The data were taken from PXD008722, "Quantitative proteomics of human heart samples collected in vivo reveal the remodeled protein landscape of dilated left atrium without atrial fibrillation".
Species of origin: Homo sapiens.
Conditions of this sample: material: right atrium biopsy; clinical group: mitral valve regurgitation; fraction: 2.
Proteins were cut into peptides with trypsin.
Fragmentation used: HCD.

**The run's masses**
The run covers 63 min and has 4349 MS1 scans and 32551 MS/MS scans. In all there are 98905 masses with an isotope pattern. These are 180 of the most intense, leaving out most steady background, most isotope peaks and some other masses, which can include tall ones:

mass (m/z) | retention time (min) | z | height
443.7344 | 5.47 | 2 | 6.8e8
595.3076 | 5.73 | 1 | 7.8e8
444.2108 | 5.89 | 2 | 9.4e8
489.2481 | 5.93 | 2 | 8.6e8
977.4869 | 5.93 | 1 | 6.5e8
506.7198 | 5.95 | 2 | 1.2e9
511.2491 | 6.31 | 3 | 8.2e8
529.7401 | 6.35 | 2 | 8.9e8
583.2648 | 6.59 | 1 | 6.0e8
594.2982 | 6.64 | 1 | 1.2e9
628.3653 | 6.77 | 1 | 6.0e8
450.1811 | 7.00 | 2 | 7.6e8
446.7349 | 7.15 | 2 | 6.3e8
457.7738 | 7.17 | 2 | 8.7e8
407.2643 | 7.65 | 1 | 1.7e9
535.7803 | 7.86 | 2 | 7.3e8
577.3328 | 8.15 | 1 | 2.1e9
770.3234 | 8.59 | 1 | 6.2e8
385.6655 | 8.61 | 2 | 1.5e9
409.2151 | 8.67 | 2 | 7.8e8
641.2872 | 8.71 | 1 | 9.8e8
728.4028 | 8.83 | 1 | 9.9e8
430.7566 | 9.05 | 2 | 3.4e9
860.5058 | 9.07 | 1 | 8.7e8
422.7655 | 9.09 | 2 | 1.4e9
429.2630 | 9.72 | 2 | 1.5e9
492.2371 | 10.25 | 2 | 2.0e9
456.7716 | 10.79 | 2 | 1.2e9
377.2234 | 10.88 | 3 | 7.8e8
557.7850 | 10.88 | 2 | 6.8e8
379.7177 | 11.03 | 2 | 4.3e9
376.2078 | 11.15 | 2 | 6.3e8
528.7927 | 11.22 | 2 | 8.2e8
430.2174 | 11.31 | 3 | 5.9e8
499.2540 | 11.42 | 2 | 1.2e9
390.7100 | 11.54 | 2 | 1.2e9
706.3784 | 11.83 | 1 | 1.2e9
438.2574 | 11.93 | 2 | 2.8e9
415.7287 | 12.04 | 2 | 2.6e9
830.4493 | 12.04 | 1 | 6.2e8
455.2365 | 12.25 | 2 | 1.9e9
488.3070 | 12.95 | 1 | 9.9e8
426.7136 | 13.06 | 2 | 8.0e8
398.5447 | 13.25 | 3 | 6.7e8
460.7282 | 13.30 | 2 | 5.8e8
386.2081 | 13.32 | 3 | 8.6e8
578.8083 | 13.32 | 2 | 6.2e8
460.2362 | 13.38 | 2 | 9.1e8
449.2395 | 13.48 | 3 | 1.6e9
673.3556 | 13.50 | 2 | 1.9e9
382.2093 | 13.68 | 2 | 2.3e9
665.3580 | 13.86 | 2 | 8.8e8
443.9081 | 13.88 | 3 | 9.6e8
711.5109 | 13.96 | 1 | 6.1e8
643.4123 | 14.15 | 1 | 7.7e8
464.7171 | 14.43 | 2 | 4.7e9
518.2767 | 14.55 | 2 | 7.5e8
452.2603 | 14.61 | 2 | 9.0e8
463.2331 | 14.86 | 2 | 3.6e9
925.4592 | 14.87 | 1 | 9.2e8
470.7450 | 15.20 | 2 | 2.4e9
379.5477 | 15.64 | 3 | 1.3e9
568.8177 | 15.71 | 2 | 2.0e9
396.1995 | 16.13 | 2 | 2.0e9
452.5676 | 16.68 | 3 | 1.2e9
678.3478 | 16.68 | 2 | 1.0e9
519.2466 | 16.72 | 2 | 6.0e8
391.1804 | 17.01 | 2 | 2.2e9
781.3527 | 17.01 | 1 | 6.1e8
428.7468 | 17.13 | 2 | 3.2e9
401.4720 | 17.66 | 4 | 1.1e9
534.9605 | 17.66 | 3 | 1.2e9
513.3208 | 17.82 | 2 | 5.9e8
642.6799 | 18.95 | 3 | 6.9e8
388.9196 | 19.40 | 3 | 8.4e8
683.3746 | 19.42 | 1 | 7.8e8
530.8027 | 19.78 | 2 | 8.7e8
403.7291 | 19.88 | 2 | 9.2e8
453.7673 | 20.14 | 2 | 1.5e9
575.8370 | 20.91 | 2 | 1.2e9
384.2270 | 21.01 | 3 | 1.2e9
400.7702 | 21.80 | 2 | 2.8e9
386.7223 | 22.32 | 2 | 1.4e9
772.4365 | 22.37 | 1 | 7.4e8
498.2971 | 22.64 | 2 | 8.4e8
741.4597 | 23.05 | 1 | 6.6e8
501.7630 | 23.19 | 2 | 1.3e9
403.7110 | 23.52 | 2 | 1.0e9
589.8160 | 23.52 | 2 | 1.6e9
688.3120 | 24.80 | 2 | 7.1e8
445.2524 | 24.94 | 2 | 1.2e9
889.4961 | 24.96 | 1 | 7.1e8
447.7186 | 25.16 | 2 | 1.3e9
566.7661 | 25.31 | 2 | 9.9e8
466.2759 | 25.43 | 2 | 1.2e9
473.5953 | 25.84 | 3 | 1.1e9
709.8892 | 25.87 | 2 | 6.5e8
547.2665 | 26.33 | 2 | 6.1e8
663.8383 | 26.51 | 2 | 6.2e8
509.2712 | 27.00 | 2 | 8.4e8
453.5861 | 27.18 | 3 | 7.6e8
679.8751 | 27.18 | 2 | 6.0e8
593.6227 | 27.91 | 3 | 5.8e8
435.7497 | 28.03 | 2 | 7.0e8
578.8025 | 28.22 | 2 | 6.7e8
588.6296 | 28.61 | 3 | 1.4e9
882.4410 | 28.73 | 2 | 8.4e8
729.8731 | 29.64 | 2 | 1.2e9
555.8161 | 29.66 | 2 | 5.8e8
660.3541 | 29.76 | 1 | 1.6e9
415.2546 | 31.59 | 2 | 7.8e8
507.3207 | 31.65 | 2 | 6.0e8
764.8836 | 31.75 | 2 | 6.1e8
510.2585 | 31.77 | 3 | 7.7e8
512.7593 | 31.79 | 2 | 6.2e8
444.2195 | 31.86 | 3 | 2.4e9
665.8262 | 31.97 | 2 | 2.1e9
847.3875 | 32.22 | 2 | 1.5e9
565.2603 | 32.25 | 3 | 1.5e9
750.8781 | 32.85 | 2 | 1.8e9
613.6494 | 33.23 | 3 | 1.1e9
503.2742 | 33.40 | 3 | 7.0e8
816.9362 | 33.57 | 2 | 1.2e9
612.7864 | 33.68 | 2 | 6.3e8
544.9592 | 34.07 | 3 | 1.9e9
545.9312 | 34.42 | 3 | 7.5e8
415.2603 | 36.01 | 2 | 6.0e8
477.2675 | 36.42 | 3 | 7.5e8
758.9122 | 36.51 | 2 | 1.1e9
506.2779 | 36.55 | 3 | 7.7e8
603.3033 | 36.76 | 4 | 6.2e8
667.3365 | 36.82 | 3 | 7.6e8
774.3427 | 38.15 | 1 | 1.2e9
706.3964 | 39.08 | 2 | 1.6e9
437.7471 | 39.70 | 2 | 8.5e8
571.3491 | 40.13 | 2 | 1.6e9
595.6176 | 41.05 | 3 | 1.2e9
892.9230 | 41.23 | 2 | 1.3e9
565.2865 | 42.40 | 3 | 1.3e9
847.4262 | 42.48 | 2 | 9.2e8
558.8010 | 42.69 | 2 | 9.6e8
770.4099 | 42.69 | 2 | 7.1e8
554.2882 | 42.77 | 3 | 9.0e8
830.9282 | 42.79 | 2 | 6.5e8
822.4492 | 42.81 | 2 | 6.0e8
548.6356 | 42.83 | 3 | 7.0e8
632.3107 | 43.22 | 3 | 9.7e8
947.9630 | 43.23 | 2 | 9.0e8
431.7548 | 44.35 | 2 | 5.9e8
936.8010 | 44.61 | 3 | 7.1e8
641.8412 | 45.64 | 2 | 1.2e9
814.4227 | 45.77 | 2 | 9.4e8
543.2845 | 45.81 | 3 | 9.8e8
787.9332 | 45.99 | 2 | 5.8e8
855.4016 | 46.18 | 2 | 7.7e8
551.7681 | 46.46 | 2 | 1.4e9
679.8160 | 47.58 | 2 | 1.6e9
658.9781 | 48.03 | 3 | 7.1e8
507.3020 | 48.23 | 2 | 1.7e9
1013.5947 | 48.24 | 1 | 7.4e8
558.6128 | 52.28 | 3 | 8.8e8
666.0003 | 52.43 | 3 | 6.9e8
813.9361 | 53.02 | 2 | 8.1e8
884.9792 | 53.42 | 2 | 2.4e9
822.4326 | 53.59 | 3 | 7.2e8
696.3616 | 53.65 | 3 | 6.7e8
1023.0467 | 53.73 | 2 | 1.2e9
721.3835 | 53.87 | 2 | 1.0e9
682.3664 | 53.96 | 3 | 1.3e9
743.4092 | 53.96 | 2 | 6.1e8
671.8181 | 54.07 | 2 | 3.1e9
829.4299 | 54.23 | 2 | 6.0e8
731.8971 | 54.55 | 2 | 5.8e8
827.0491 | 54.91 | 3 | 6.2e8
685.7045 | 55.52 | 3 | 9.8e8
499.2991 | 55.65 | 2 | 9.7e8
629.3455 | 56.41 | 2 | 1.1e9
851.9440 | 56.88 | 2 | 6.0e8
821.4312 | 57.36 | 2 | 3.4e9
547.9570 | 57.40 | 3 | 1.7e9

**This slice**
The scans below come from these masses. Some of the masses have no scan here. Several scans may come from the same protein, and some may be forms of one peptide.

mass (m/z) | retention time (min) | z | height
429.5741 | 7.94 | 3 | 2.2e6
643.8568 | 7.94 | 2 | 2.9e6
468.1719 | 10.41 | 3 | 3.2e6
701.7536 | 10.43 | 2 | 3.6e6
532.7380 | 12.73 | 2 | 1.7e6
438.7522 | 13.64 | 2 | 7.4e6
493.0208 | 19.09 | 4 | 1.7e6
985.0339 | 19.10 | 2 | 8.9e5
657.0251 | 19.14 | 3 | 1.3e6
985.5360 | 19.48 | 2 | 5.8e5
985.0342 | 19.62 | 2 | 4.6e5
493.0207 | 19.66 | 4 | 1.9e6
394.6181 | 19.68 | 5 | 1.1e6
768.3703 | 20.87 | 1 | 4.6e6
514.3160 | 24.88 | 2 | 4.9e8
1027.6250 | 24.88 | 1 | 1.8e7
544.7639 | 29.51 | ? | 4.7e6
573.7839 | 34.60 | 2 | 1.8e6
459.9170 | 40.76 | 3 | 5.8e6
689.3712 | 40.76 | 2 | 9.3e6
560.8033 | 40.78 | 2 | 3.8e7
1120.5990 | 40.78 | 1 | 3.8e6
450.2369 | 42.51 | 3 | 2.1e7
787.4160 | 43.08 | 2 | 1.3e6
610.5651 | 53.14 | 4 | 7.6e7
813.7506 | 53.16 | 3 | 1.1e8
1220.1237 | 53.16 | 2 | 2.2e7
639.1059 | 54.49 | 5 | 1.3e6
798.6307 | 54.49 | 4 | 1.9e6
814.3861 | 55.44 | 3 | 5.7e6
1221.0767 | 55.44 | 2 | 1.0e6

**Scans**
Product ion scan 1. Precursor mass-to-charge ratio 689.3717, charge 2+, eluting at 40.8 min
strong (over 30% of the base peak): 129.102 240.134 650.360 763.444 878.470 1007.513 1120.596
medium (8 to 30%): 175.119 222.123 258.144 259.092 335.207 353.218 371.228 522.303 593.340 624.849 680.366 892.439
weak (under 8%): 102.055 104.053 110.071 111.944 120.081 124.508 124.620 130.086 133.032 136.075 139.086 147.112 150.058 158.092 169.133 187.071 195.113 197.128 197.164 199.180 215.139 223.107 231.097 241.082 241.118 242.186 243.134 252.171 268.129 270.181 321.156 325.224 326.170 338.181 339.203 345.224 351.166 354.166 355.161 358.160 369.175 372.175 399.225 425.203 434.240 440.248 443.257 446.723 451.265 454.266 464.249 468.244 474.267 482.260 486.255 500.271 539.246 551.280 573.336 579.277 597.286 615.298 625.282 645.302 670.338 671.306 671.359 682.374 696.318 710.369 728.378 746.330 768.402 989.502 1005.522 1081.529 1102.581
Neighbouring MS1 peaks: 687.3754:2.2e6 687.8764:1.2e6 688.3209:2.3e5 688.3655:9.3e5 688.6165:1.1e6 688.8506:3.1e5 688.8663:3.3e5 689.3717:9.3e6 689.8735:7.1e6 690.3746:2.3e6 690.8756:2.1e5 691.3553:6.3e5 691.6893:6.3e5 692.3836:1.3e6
Marked peaks:
175.119 y1
338.181 y2
451.265 y3
522.303 y4
593.340 y5
650.360 y6
763.444 y7
878.470 y8
1007.513 y9
1120.596 y10
624.849 y11^2
258.144 b2
371.228 b3
500.271 b4
615.298 b5
728.378 b6
158.092 y1-17
321.156 y2-17
434.240 y3-17
989.502 y9-18
1102.581 y10-18
240.134 b2-18
241.118 b2-17
353.218 b3-18
482.260 b4-18
597.286 b5-18
710.369 b6-18
102.055 a1
680.366 precursor-18^2
215.139 internal-LE-28
242.186 internal-KL
243.134 internal-LE
358.160 internal-LED
486.255 internal-KLED
136.075 immonium Y
Call: EKLEDLGAALYR
Confidence: 99%
Source protein: Inactive ADP-ribosyltransferase ARH2 (ADPRHL1, Q8NDY3)

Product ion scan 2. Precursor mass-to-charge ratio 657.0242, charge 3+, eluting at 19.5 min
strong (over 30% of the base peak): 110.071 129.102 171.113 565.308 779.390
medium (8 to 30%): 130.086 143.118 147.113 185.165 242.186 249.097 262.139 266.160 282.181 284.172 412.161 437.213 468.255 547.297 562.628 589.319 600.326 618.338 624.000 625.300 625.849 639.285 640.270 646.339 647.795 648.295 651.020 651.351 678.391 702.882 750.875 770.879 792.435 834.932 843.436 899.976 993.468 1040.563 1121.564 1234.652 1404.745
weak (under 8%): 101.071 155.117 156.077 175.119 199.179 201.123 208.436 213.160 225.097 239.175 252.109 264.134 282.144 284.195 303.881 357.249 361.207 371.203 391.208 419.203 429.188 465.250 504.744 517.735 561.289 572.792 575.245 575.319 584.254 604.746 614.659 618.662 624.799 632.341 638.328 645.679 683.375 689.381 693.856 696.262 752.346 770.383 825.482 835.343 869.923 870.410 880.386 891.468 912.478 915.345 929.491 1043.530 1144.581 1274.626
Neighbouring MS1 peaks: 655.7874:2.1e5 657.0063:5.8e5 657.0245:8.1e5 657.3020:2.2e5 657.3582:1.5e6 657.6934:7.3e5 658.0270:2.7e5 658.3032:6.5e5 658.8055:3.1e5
Marked peaks:
147.113 y1
284.172 y2
371.203 y3
468.255 y4
565.308 y5
678.391 y6
792.435 y7
929.491 y8
465.250 y8^2
1043.530 y9
1144.581 y10
572.792 y10^2
693.856 y12^2
750.875 y13^2
779.390 y14^2
562.628 y15^3
899.976 y16^2
600.326 y16^3
624.000 y17^3
171.113 b2
284.195 b3
825.482 b8
1040.563 b10
589.319 b11^2
646.339 b12^2
1404.745 b13
702.882 b13^2
129.102 y1-18
130.086 y1-17
266.160 y2-18
547.297 y5-18
770.383 y14-18^2
770.879 y14-17^2
891.468 y16-17^2
834.932 b16-17^2
143.118 a2
651.020 precursor-18^3
651.351 precursor-17^3
225.097 internal-SH
242.186 internal-LK
252.109 internal-NH
264.134 internal-PPS-18
282.144 internal-PPS
419.203 internal-PPSH
110.071 immonium H
Call: VALKGNIETNHNLPPSHK
Confidence: 99%
Source protein: Isocitrate dehydrogenase [NAD] subunit gamma, mitochondrial (IDH3G, P51553)

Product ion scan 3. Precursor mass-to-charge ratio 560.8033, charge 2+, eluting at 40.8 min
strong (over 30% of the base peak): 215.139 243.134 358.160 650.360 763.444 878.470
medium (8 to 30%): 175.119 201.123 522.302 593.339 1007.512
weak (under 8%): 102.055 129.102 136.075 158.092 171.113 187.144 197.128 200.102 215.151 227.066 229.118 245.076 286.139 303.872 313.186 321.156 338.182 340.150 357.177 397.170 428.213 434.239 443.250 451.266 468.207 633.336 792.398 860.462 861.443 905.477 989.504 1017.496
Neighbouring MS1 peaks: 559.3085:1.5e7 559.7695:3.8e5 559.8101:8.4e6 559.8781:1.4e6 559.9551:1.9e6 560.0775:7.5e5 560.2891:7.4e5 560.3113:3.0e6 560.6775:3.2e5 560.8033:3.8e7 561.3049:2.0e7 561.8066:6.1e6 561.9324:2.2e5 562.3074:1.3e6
Relative to scan 1, the neutral mass is about 257.14 Da lighter. Shared peaks include that scan's y2, y3, y4, y5, y6, y7, y8 and y9. Shifted by that mass: scan 1's b4 to 243.134 (b2 here), b5 to 358.160 (b3 here).
Marked peaks:
175.119 y1
338.182 y2
451.266 y3
522.302 y4
593.339 y5
650.360 y6
763.444 y7
878.470 y8
1007.512 y9
243.134 b2
358.160 b3
158.092 y1-17
321.156 y2-17
434.239 y3-17
633.336 y6-17
860.462 y8-18
861.443 y8-17
989.504 y9-18
340.150 b3-18
215.139 a2
171.113 internal-LG
200.102 internal-GAA
201.123 internal-DL-28
227.066 internal-ED-18
229.118 internal-DL
245.076 internal-ED
286.139 internal-DLG
313.186 internal-LGAA
357.177 internal-DLGA
102.055 immonium E
136.075 immonium Y
Call: LEDLGAALYR
Confidence: 99%
Source protein: Inactive ADP-ribosyltransferase ARH2 (ADPRHL1, Q8NDY3)

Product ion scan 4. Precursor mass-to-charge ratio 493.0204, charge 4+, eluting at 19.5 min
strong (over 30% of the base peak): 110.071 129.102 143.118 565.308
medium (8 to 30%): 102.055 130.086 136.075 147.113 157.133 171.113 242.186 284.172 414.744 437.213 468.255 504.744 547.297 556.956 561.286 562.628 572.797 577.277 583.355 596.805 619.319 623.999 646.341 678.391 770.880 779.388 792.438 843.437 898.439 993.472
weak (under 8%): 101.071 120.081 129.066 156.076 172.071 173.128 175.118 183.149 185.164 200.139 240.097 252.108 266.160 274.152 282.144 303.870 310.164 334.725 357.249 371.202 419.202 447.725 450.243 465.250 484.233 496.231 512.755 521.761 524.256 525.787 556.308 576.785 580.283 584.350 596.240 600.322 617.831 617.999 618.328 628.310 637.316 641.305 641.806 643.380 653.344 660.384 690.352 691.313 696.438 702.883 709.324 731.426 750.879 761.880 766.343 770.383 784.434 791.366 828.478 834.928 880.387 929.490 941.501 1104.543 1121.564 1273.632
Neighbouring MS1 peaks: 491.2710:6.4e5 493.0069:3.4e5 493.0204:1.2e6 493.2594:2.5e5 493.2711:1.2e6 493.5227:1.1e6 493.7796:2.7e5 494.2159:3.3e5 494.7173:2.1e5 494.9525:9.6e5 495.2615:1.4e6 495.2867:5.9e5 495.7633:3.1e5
Same neutral mass as scan 2, at another charge and at about the same time. Shared peaks include scan 2's y7, y8, y8^2, y10^2, y13^2, y14^2, y16^3 and y17^3.
Marked peaks:
147.113 y1
284.172 y2
371.202 y3
468.255 y4
565.308 y5
678.391 y6
792.438 y7
929.490 y8
465.250 y8^2
572.797 y10^2
1273.632 y11
637.316 y11^2
750.879 y13^2
779.388 y14^2
600.322 y16^3
623.999 y17^3
171.113 b2
583.355 b6
696.438 b7
646.341 b12^2
702.883 b13^2
129.102 y1-18
130.086 y1-17
266.160 y2-18
450.243 y4-18
547.297 y5-18
274.152 y5-18^2
660.384 y6-18
628.310 y11-18^2
770.383 y14-18^2
770.880 y14-17^2
834.928 b16-17^2
143.118 a2
172.071 internal-GN
242.186 internal-LK
252.108 internal-NH
282.144 internal-PPS
419.202 internal-PPSH
102.055 immonium E
110.071 immonium H
Call: VALKGNIETNHNLPPSHK
Confidence: 99%
Source protein: Isocitrate dehydrogenase [NAD] subunit gamma, mitochondrial (IDH3G, P51553)

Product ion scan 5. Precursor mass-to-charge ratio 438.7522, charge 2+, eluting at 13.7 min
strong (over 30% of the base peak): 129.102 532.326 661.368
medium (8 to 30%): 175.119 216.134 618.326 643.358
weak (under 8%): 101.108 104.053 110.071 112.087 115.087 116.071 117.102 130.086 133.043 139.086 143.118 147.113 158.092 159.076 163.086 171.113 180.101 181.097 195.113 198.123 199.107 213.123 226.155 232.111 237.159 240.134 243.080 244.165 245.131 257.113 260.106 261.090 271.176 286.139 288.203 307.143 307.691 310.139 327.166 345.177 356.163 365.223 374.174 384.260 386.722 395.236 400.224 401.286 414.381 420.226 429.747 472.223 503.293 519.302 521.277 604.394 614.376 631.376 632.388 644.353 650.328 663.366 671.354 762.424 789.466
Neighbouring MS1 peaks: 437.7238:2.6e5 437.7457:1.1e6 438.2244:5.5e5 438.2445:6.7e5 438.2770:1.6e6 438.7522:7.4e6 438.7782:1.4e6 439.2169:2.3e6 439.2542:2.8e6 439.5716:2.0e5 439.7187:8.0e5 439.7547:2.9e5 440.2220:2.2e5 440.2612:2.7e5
Marked peaks:
175.119 y1
288.203 y2
401.286 y3
532.326 y4
661.368 y5
789.466 y6
395.236 y6^2
216.134 b2
345.177 b3
158.092 y1-17
271.176 y2-17
384.260 y3-17
643.358 y5-18
386.722 y6-17^2
198.123 b2-18
199.107 b2-17
327.166 b3-18
429.747 precursor-18^2
243.080 internal-EM-18
245.131 internal-MI
261.090 internal-EM
356.163 internal-EMI-18
374.174 internal-EMI
101.108 immonium K
104.053 immonium M
112.087 immonium R-17
Call: SKEMILR
Confidence: 99%
Source protein: Fibroleukin (FGL2, Q14314)

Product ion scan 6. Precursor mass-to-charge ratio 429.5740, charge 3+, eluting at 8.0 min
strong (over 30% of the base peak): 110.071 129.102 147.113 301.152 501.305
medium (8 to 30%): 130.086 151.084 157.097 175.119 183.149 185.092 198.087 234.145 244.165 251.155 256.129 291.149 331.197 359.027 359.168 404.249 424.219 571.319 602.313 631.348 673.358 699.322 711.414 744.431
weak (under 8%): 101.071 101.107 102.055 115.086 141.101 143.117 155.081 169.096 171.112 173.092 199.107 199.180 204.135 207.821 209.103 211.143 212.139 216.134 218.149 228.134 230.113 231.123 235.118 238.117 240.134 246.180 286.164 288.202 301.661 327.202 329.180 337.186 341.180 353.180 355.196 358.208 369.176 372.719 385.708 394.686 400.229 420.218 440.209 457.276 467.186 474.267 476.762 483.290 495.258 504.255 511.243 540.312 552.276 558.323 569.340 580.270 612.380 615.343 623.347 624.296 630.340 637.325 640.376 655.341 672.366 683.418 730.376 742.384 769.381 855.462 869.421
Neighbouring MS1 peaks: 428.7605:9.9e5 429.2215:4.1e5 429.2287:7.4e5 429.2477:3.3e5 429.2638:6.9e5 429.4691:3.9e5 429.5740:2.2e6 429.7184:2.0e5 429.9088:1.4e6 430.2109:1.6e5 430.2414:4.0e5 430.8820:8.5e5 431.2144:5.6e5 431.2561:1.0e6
Marked peaks:
147.113 y1
246.180 y2
404.249 y4
501.305 y5
251.155 y5^2
615.343 y6
358.208 b3
457.276 b4
558.323 b5
672.366 b6
129.102 y1-18
130.086 y1-17
483.290 y5-18
212.139 b2-18
341.180 b3-17
540.312 b5-18
655.341 b6-17
769.381 b7-17
101.107 a1
101.071 immonium Q
Call: KTQVTNNPGTVK
Confidence: 99%
Source protein: Isoform 3 of PDZ and LIM domain protein 5 (PDLIM5, Q96HC4-3)

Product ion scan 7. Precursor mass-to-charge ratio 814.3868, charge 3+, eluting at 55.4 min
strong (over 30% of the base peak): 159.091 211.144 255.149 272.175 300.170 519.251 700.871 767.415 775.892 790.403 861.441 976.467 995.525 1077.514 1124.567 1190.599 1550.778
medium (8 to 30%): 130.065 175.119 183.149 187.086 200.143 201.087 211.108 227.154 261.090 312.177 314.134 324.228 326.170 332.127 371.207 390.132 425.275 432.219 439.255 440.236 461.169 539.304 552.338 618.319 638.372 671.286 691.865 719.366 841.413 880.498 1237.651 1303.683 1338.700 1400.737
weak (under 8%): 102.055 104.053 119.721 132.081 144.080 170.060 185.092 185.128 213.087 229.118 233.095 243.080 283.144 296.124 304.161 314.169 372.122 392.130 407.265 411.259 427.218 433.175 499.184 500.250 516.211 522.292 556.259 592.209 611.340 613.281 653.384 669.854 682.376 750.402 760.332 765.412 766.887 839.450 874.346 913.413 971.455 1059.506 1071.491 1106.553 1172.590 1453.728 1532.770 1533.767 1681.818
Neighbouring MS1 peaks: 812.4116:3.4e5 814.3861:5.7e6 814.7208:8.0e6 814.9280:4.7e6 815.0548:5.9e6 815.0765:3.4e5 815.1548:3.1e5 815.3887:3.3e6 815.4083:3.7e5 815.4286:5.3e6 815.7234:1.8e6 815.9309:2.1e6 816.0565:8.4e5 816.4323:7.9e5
Marked peaks:
175.119 y1
312.177 y2
440.236 y3
539.304 y4
638.372 y5
767.415 y6
880.498 y7
995.525 y8
1124.567 y9
1237.651 y10
1338.700 y11
669.854 y11^2
1453.728 y12
1550.778 y13
775.892 y13^2
1681.818 y14
841.413 y14^2
971.455 y16^2
1071.491 y18^2
300.170 b2
371.207 b3
500.250 b4
760.332 b6
1106.553 y9-18
1532.770 y13-18
766.887 y13-18^2
613.281 b5-18
272.175 a2
296.124 internal-PDT-18
314.134 internal-PDT
314.169 internal-LAE
332.127 internal-AEM
372.122 internal-EME-18
390.132 internal-EME
392.130 internal-MEM
427.218 internal-PDTL
461.169 internal-AEME
556.259 internal-PDTLE
671.286 internal-PDTLED
102.055 immonium E
104.053 immonium M
159.091 immonium W
1533.767 y13-18 isotope
Call: WLAEMEMPDTLEDLEVVQHR
Confidence: 99%
Source protein: Spectrin beta chain, erythrocytic (SPTB, P11277)

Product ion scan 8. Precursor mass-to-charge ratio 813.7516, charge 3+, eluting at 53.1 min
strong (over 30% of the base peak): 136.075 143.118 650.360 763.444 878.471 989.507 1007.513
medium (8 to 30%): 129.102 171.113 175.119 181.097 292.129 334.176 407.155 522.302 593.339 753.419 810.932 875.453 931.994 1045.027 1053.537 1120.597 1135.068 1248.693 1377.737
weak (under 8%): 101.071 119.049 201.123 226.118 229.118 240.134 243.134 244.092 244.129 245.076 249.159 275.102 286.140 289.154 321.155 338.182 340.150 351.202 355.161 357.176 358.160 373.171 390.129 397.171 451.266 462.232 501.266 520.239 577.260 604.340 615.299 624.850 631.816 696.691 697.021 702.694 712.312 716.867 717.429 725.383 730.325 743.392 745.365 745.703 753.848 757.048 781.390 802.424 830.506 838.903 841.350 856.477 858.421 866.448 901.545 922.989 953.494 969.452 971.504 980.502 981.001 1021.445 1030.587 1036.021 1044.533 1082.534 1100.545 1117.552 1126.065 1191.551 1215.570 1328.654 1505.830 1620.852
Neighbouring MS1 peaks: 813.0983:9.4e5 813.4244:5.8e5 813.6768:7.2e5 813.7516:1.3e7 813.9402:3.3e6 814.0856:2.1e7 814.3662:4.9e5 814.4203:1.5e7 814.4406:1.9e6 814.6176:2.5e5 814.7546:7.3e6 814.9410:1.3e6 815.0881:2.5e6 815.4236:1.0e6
Against scan 1, the neutral mass is about 1061.50 Da heavier. The peaks in common include scan 1's y4, y5, y6, y7, y8, y9, y10 and y11^2.
Marked peaks:
175.119 y1
338.182 y2
451.266 y3
522.302 y4
593.339 y5
650.360 y6
763.444 y7
878.471 y8
1007.513 y9
1120.597 y10
1248.693 y11
624.850 y11^2
1377.737 y12
1505.830 y13
753.419 y13^2
1620.852 y14
810.932 y14^2
875.453 y15^2
931.994 y16^2
989.507 y17^2
1053.537 y18^2
702.694 y18^3
1135.068 y19^2
757.048 y19^3
171.113 b2
334.176 b3
462.232 b4
577.260 b5
1191.551 b10
716.867 b12^2
781.390 b13^2
838.903 b14^2
321.155 y2-17
802.424 y14-17^2
866.448 y15-18^2
922.989 y16-18^2
980.502 y17-18^2
981.001 y17-17^2
1044.533 y18-18^2
1045.027 y18-17^2
1126.065 y19-18^2
143.118 a2
201.123 internal-DL-28
229.118 internal-DL
243.134 internal-LE
244.092 internal-QD
244.129 internal-DK
245.076 internal-ED
286.140 internal-DLG
292.129 internal-YQ
340.150 internal-DLE-18
355.161 internal-EDK-18
357.176 internal-QDL
358.160 internal-DLE
373.171 internal-EDK
407.155 internal-YQD
501.266 internal-DKEK
520.239 internal-LYQD
101.071 immonium Q
136.075 immonium Y
Call: GLYQDLEDKEKLEDLGAALYR
Confidence: 99%
Source protein: Inactive ADP-ribosyltransferase ARH2 (ADPRHL1, Q8NDY3)

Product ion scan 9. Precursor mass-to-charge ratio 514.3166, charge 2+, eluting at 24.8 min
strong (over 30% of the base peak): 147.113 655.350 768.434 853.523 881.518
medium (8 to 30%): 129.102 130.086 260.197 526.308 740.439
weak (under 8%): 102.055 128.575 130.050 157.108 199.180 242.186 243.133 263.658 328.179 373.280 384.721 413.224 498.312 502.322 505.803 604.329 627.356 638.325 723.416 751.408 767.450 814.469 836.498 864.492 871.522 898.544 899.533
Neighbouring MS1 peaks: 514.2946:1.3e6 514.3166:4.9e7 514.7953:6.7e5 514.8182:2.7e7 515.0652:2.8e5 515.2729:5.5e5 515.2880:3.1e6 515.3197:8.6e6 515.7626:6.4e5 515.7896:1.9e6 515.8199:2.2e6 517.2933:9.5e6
Marked peaks:
147.113 y1
260.197 y2
373.280 y3
502.322 y4
871.522 y8
413.224 b4
526.308 b5
263.658 b5^2
655.350 b6
328.179 b6^2
768.434 b7
384.721 b7^2
881.518 b8
129.102 y1-18
130.086 y1-17
242.186 y2-18
638.325 b6-17
751.408 b7-17
864.492 b8-17
498.312 a5
627.356 a6
740.439 a7
853.523 a8
505.803 precursor-17^2
243.133 internal-LE
102.055 immonium E
Call: RQGALELIK
Confidence: 99%
Source protein: Complement C3 (C3, P01024)

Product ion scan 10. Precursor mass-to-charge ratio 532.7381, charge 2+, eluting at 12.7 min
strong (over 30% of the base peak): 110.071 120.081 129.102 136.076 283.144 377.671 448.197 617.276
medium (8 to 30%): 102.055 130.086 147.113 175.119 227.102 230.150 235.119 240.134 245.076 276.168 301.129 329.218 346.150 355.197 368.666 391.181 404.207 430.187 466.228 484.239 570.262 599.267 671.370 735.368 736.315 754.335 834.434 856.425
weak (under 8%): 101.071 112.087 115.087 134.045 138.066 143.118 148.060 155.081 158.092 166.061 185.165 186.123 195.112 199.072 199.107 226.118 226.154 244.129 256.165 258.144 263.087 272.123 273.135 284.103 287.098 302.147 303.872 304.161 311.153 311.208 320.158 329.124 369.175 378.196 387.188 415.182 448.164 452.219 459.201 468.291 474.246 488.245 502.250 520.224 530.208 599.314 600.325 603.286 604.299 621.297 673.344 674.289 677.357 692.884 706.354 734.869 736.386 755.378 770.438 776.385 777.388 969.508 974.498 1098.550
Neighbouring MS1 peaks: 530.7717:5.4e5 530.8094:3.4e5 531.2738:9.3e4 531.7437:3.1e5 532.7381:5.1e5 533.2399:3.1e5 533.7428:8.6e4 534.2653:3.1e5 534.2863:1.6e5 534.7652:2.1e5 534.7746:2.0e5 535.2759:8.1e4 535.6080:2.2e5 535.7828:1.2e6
Marked peaks:
134.045 y1
263.087 y2
391.181 y3
520.224 y4
617.276 y5
754.335 y6
377.671 y6^2
459.201 y7^2
448.197 b3
674.289 b5
245.076 y2-18
599.267 y5-18
368.666 y6-18^2
430.187 b3-18
283.144 a2
199.107 internal-PE-28
227.102 internal-PE
230.150 internal-EK-28
235.119 internal-HP
240.134 internal-EK-18
258.144 internal-EK
273.135 internal-YH-28
301.129 internal-YH
355.197 internal-PEK
369.175 internal-EKE-18
387.188 internal-EKE
484.239 internal-PEKE
102.055 immonium E
110.071 immonium H
120.081 immonium F
136.076 immonium Y
Call: FYHPEKED
Confidence: 99%
Source protein: Complement C3 (C3, P01024)

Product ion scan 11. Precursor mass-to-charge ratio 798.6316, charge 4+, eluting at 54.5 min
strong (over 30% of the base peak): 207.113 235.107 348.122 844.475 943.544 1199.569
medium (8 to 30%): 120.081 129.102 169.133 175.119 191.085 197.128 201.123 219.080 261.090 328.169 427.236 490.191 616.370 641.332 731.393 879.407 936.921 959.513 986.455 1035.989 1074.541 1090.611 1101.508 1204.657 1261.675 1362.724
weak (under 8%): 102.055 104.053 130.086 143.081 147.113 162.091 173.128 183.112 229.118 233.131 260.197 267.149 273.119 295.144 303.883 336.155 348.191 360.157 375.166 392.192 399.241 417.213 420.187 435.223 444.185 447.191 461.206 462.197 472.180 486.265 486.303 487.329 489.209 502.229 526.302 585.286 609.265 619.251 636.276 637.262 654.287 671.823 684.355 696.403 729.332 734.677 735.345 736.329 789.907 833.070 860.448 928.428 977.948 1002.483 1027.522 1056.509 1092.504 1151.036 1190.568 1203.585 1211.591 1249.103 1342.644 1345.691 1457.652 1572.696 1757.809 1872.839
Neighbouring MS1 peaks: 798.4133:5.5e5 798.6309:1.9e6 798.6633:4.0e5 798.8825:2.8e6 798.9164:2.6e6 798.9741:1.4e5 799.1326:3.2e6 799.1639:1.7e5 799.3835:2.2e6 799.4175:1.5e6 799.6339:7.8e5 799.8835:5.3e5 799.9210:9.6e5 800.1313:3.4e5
Marked peaks:
175.119 y1
487.329 y4
616.370 y5
860.448 y7
959.513 y8
1074.541 y9
1211.591 y10
1342.644 y11
671.823 y11^2
1457.652 y12
729.332 y12^2
1572.696 y13
1757.809 y15
879.407 y15^2
1872.839 y16
936.921 y16^2
986.455 y17^2
1035.989 y18^2
1101.508 y19^2
734.677 y19^3
1151.036 y20^2
1199.569 y21^2
1249.103 y22^2
833.070 y22^3
235.107 b2
348.191 b3
435.223 b4
977.948 y17-17^2
1092.504 y19-18^2
1190.568 y21-18^2
417.213 b4-18
207.113 a2
169.133 internal-VP-28
173.128 internal-IS-28
183.112 internal-IS-18
191.085 internal-SM-28
197.128 internal-VP
201.123 internal-IS
219.080 internal-SM
229.118 internal-EV
261.090 internal-ME
328.169 internal-PVM
348.122 internal-SME
360.157 internal-MEV
427.236 internal-VPVM
447.191 internal-SMEV
461.206 internal-ISME
526.302 internal-PVMVV
641.332 internal-PVMVVN(deam)
102.055 immonium E
104.053 immonium M
120.081 immonium F
Call: SFISMEVPVMVVN(deam)GKDDMHDVEDELAKR
Confidence: 99%
Source protein: Gamma-adducin (ADD3, Q9UEY8)

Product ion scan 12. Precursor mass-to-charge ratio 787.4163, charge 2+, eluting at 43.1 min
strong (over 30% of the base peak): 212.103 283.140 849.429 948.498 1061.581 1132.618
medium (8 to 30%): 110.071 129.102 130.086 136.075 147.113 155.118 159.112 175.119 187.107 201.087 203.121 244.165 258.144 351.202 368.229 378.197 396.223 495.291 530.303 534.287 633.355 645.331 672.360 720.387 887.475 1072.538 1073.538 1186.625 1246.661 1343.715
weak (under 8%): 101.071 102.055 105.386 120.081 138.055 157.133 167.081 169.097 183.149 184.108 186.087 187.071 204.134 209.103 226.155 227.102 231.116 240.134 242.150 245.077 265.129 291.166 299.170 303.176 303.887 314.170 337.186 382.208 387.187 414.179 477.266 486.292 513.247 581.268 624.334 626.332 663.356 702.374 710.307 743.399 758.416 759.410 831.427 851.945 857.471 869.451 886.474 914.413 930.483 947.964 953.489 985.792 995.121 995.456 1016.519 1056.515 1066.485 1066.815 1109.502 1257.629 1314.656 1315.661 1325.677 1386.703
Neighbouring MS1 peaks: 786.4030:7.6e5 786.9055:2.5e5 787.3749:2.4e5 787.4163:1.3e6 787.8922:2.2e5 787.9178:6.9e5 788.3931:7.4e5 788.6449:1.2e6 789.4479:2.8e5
Marked peaks:
147.113 y1
204.134 y2
291.166 y3
378.197 y4
477.266 y5
534.287 y6
633.355 y7
720.387 y8
849.429 y9
948.498 y10
1061.581 y11
1132.618 y12
1246.661 y13
1343.715 y14
672.360 y14^2
231.116 b2
513.247 b5
626.332 b6
129.102 y1-18
130.086 y1-17
187.107 y2-17
702.374 y8-18
831.427 y9-18
930.483 y10-18
663.356 y14-18^2
203.121 a2
184.108 internal-PN-28
186.087 internal-NA
212.103 internal-PN
283.140 internal-PNA
299.170 internal-NAI
396.223 internal-PNAI
414.179 internal-MPNA
495.291 internal-PNAIV
624.334 internal-PNAIVQ(deam)
Call: VMPNAIVQ(deam)SVGVSSGK
Confidence: 99%
Source protein: Apoptosis-inducing factor 1, mitochondrial (AIFM1, O95831)

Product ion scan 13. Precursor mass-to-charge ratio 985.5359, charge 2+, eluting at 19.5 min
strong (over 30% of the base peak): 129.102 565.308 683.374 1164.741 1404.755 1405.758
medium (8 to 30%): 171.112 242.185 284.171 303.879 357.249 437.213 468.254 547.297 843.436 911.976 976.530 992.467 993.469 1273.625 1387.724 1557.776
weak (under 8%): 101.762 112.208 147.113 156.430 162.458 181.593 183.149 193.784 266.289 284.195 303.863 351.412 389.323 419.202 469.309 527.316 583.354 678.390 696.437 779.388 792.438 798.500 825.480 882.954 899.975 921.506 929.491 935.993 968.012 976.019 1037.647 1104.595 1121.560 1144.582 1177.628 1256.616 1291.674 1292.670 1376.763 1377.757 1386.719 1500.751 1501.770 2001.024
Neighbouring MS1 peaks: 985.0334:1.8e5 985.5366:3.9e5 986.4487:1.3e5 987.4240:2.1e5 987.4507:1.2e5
Marked peaks:
147.113 y1
284.171 y2
468.254 y4
565.308 y5
678.390 y6
792.438 y7
929.491 y8
1144.582 y10
1273.625 y11
1386.719 y12
1500.751 y13
1557.776 y14
779.388 y14^2
899.975 y16^2
171.112 b2
284.195 b3
469.309 b5
583.354 b6
696.437 b7
825.480 b8
1177.628 b11
1291.674 b12
1404.755 b13
911.976 b17^2
129.102 y1-18
547.297 y5-18
1387.724 b13-17
1376.763 a13
976.019 precursor-18^2
242.185 internal-LK
419.202 internal-PPSH
1292.670 b12 isotope
1377.757 a13 isotope
1405.758 b13 isotope
Call: VALKGNIETNHNLPPSHK as its M+1 isotope
Confidence: 99%
Source protein: Isocitrate dehydrogenase [NAD] subunit gamma, mitochondrial (IDH3G, P51553)

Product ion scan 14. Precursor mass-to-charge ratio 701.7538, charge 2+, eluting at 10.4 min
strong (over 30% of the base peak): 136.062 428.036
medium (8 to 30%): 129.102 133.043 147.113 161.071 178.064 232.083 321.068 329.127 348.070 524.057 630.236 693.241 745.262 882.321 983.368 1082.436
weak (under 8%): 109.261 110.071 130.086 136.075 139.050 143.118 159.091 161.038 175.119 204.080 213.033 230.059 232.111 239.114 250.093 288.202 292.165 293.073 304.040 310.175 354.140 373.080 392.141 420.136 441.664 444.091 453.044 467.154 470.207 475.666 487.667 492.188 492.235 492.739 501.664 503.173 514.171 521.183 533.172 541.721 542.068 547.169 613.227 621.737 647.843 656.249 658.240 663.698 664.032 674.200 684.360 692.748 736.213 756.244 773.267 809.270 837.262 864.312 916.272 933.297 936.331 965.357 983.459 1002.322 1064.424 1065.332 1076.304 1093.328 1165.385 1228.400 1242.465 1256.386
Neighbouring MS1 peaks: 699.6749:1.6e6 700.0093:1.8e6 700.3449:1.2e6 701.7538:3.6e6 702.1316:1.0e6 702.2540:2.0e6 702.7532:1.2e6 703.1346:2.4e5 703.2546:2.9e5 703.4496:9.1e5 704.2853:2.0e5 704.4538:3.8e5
Marked peaks:
147.113 y1
310.175 y2
470.207 y3
630.236 y4
745.262 y5
882.321 y6
441.664 y6^2
983.368 y7
492.188 y7^2
1082.436 y8
541.721 y8^2
1242.465 y9
621.737 y9^2
321.068 b2
420.136 b3
521.183 b4
658.240 b5
773.267 b6
933.297 b7
467.154 b7^2
1093.328 b8
547.169 b8^2
1256.386 b9
129.102 y1-18
130.086 y1-17
292.165 y2-18
864.312 y6-18
965.357 y7-18
1064.424 y8-18
613.227 y9-17^2
503.173 b4-18
133.043 a1
293.073 a2
392.141 a3
1065.332 a8
1228.400 a9
692.748 precursor-18^2
693.241 precursor-17^2
354.140 internal-THD
514.171 internal-THDC(cam)
110.071 immonium H
136.075 immonium Y
Call: C(cam)C(cam)VTHDC(cam)C(cam)YK
Confidence: 99%
Source protein: Phospholipase A2, membrane associated (PLA2G2A, P14555)

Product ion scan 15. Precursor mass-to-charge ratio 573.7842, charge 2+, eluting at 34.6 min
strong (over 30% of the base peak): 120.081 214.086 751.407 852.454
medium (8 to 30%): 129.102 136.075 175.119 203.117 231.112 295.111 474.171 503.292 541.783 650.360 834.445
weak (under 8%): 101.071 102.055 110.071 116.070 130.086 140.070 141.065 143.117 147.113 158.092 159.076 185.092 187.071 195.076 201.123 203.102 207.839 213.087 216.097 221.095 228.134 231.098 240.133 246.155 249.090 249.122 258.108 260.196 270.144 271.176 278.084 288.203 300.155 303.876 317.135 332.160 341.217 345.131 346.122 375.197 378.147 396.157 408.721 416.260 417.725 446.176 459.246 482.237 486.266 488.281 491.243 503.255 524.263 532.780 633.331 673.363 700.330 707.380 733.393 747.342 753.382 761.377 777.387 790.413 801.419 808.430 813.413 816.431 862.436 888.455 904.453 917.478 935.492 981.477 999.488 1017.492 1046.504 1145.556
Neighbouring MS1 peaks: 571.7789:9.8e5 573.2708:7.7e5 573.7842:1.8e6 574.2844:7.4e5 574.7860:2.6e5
Marked peaks:
175.119 y1
288.203 y2
416.260 y3
503.292 y4
650.360 y5
751.407 y6
852.454 y7
999.488 y8
295.111 b2
396.157 b3
158.092 y1-17
271.176 y2-17
486.266 y4-17
633.331 y5-17
733.393 y6-18
834.445 y7-18
417.725 y7-18^2
935.492 y8-64
981.477 y8-18
491.243 y8-18^2
231.112 b2-64
332.160 b3-64
378.147 b3-18
541.783 precursor-64^2
185.092 internal-TT-18
203.102 internal-TT
216.097 internal-SQ
221.095 internal-M(ox)T-28
249.090 internal-M(ox)T
249.122 internal-TF
101.071 immonium Q
120.081 immonium F
Call: FM(ox)TTFSQLR
Confidence: 99%
Source protein: Leucine-rich repeat-containing protein 20 (LRRC20, Q8TCA0)

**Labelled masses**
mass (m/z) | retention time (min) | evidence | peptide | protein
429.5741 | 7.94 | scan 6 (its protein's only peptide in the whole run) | KTQVTNNPGTVK | PDLIM5 (rests on one peptide)
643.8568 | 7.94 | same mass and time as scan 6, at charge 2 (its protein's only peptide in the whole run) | KTQVTNNPGTVK | PDLIM5 (rests on one peptide)
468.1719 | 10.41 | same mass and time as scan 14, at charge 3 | C(cam)C(cam)VTHDC(cam)C(cam)YK | PLA2G2A
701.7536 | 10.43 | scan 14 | C(cam)C(cam)VTHDC(cam)C(cam)YK | PLA2G2A
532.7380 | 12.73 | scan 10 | FYHPEKED | C3
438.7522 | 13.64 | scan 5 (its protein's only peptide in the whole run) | SKEMILR | FGL2 (rests on one peptide)
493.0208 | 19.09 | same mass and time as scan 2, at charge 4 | VALKGNIETNHNLPPSHK | IDH3G
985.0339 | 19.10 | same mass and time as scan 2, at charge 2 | VALKGNIETNHNLPPSHK | IDH3G
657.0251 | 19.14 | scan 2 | VALKGNIETNHNLPPSHK | IDH3G
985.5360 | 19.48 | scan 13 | VALKGNIETNHNLPPSHK as its M+1 isotope | IDH3G
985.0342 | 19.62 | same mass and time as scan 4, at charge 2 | VALKGNIETNHNLPPSHK | IDH3G
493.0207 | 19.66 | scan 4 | VALKGNIETNHNLPPSHK | IDH3G
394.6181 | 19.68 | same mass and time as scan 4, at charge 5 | VALKGNIETNHNLPPSHK | IDH3G
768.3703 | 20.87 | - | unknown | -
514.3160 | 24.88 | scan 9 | RQGALELIK | C3
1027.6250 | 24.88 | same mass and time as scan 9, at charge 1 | RQGALELIK | C3
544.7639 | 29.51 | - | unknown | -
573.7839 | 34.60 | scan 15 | FM(ox)TTFSQLR | LRRC20
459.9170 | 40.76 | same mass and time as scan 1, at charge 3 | EKLEDLGAALYR | ADPRHL1
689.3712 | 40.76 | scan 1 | EKLEDLGAALYR | ADPRHL1
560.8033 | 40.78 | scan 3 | LEDLGAALYR | ADPRHL1
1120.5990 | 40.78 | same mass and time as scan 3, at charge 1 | LEDLGAALYR | ADPRHL1
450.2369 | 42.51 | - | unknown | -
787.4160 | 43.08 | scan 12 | VMPNAIVQ(deam)SVGVSSGK | AIFM1
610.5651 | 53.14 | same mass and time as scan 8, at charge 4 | GLYQDLEDKEKLEDLGAALYR | ADPRHL1
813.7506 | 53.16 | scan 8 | GLYQDLEDKEKLEDLGAALYR | ADPRHL1
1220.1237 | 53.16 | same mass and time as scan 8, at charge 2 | GLYQDLEDKEKLEDLGAALYR | ADPRHL1
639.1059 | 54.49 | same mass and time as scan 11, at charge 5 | SFISMEVPVMVVN(deam)GKDDMHDVEDELAKR | ADD3
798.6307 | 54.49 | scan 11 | SFISMEVPVMVVN(deam)GKDDMHDVEDELAKR | ADD3
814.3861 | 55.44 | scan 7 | WLAEMEMPDTLEDLEVVQHR | SPTB
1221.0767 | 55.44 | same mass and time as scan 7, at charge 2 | WLAEMEMPDTLEDLEVVQHR | SPTB

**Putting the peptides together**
- Scans 1, 3 and 8: 3 peptides of Inactive ADP-ribosyltransferase ARH2 (ADPRHL1, Q8NDY3). These scans cover residues 328-348 of its 354 residues.
- Scans 9 and 10: 2 peptides of Complement C3 (C3, P01024). These scans cover residues 1042-1050 and 1492-1499 of its 1663 residues.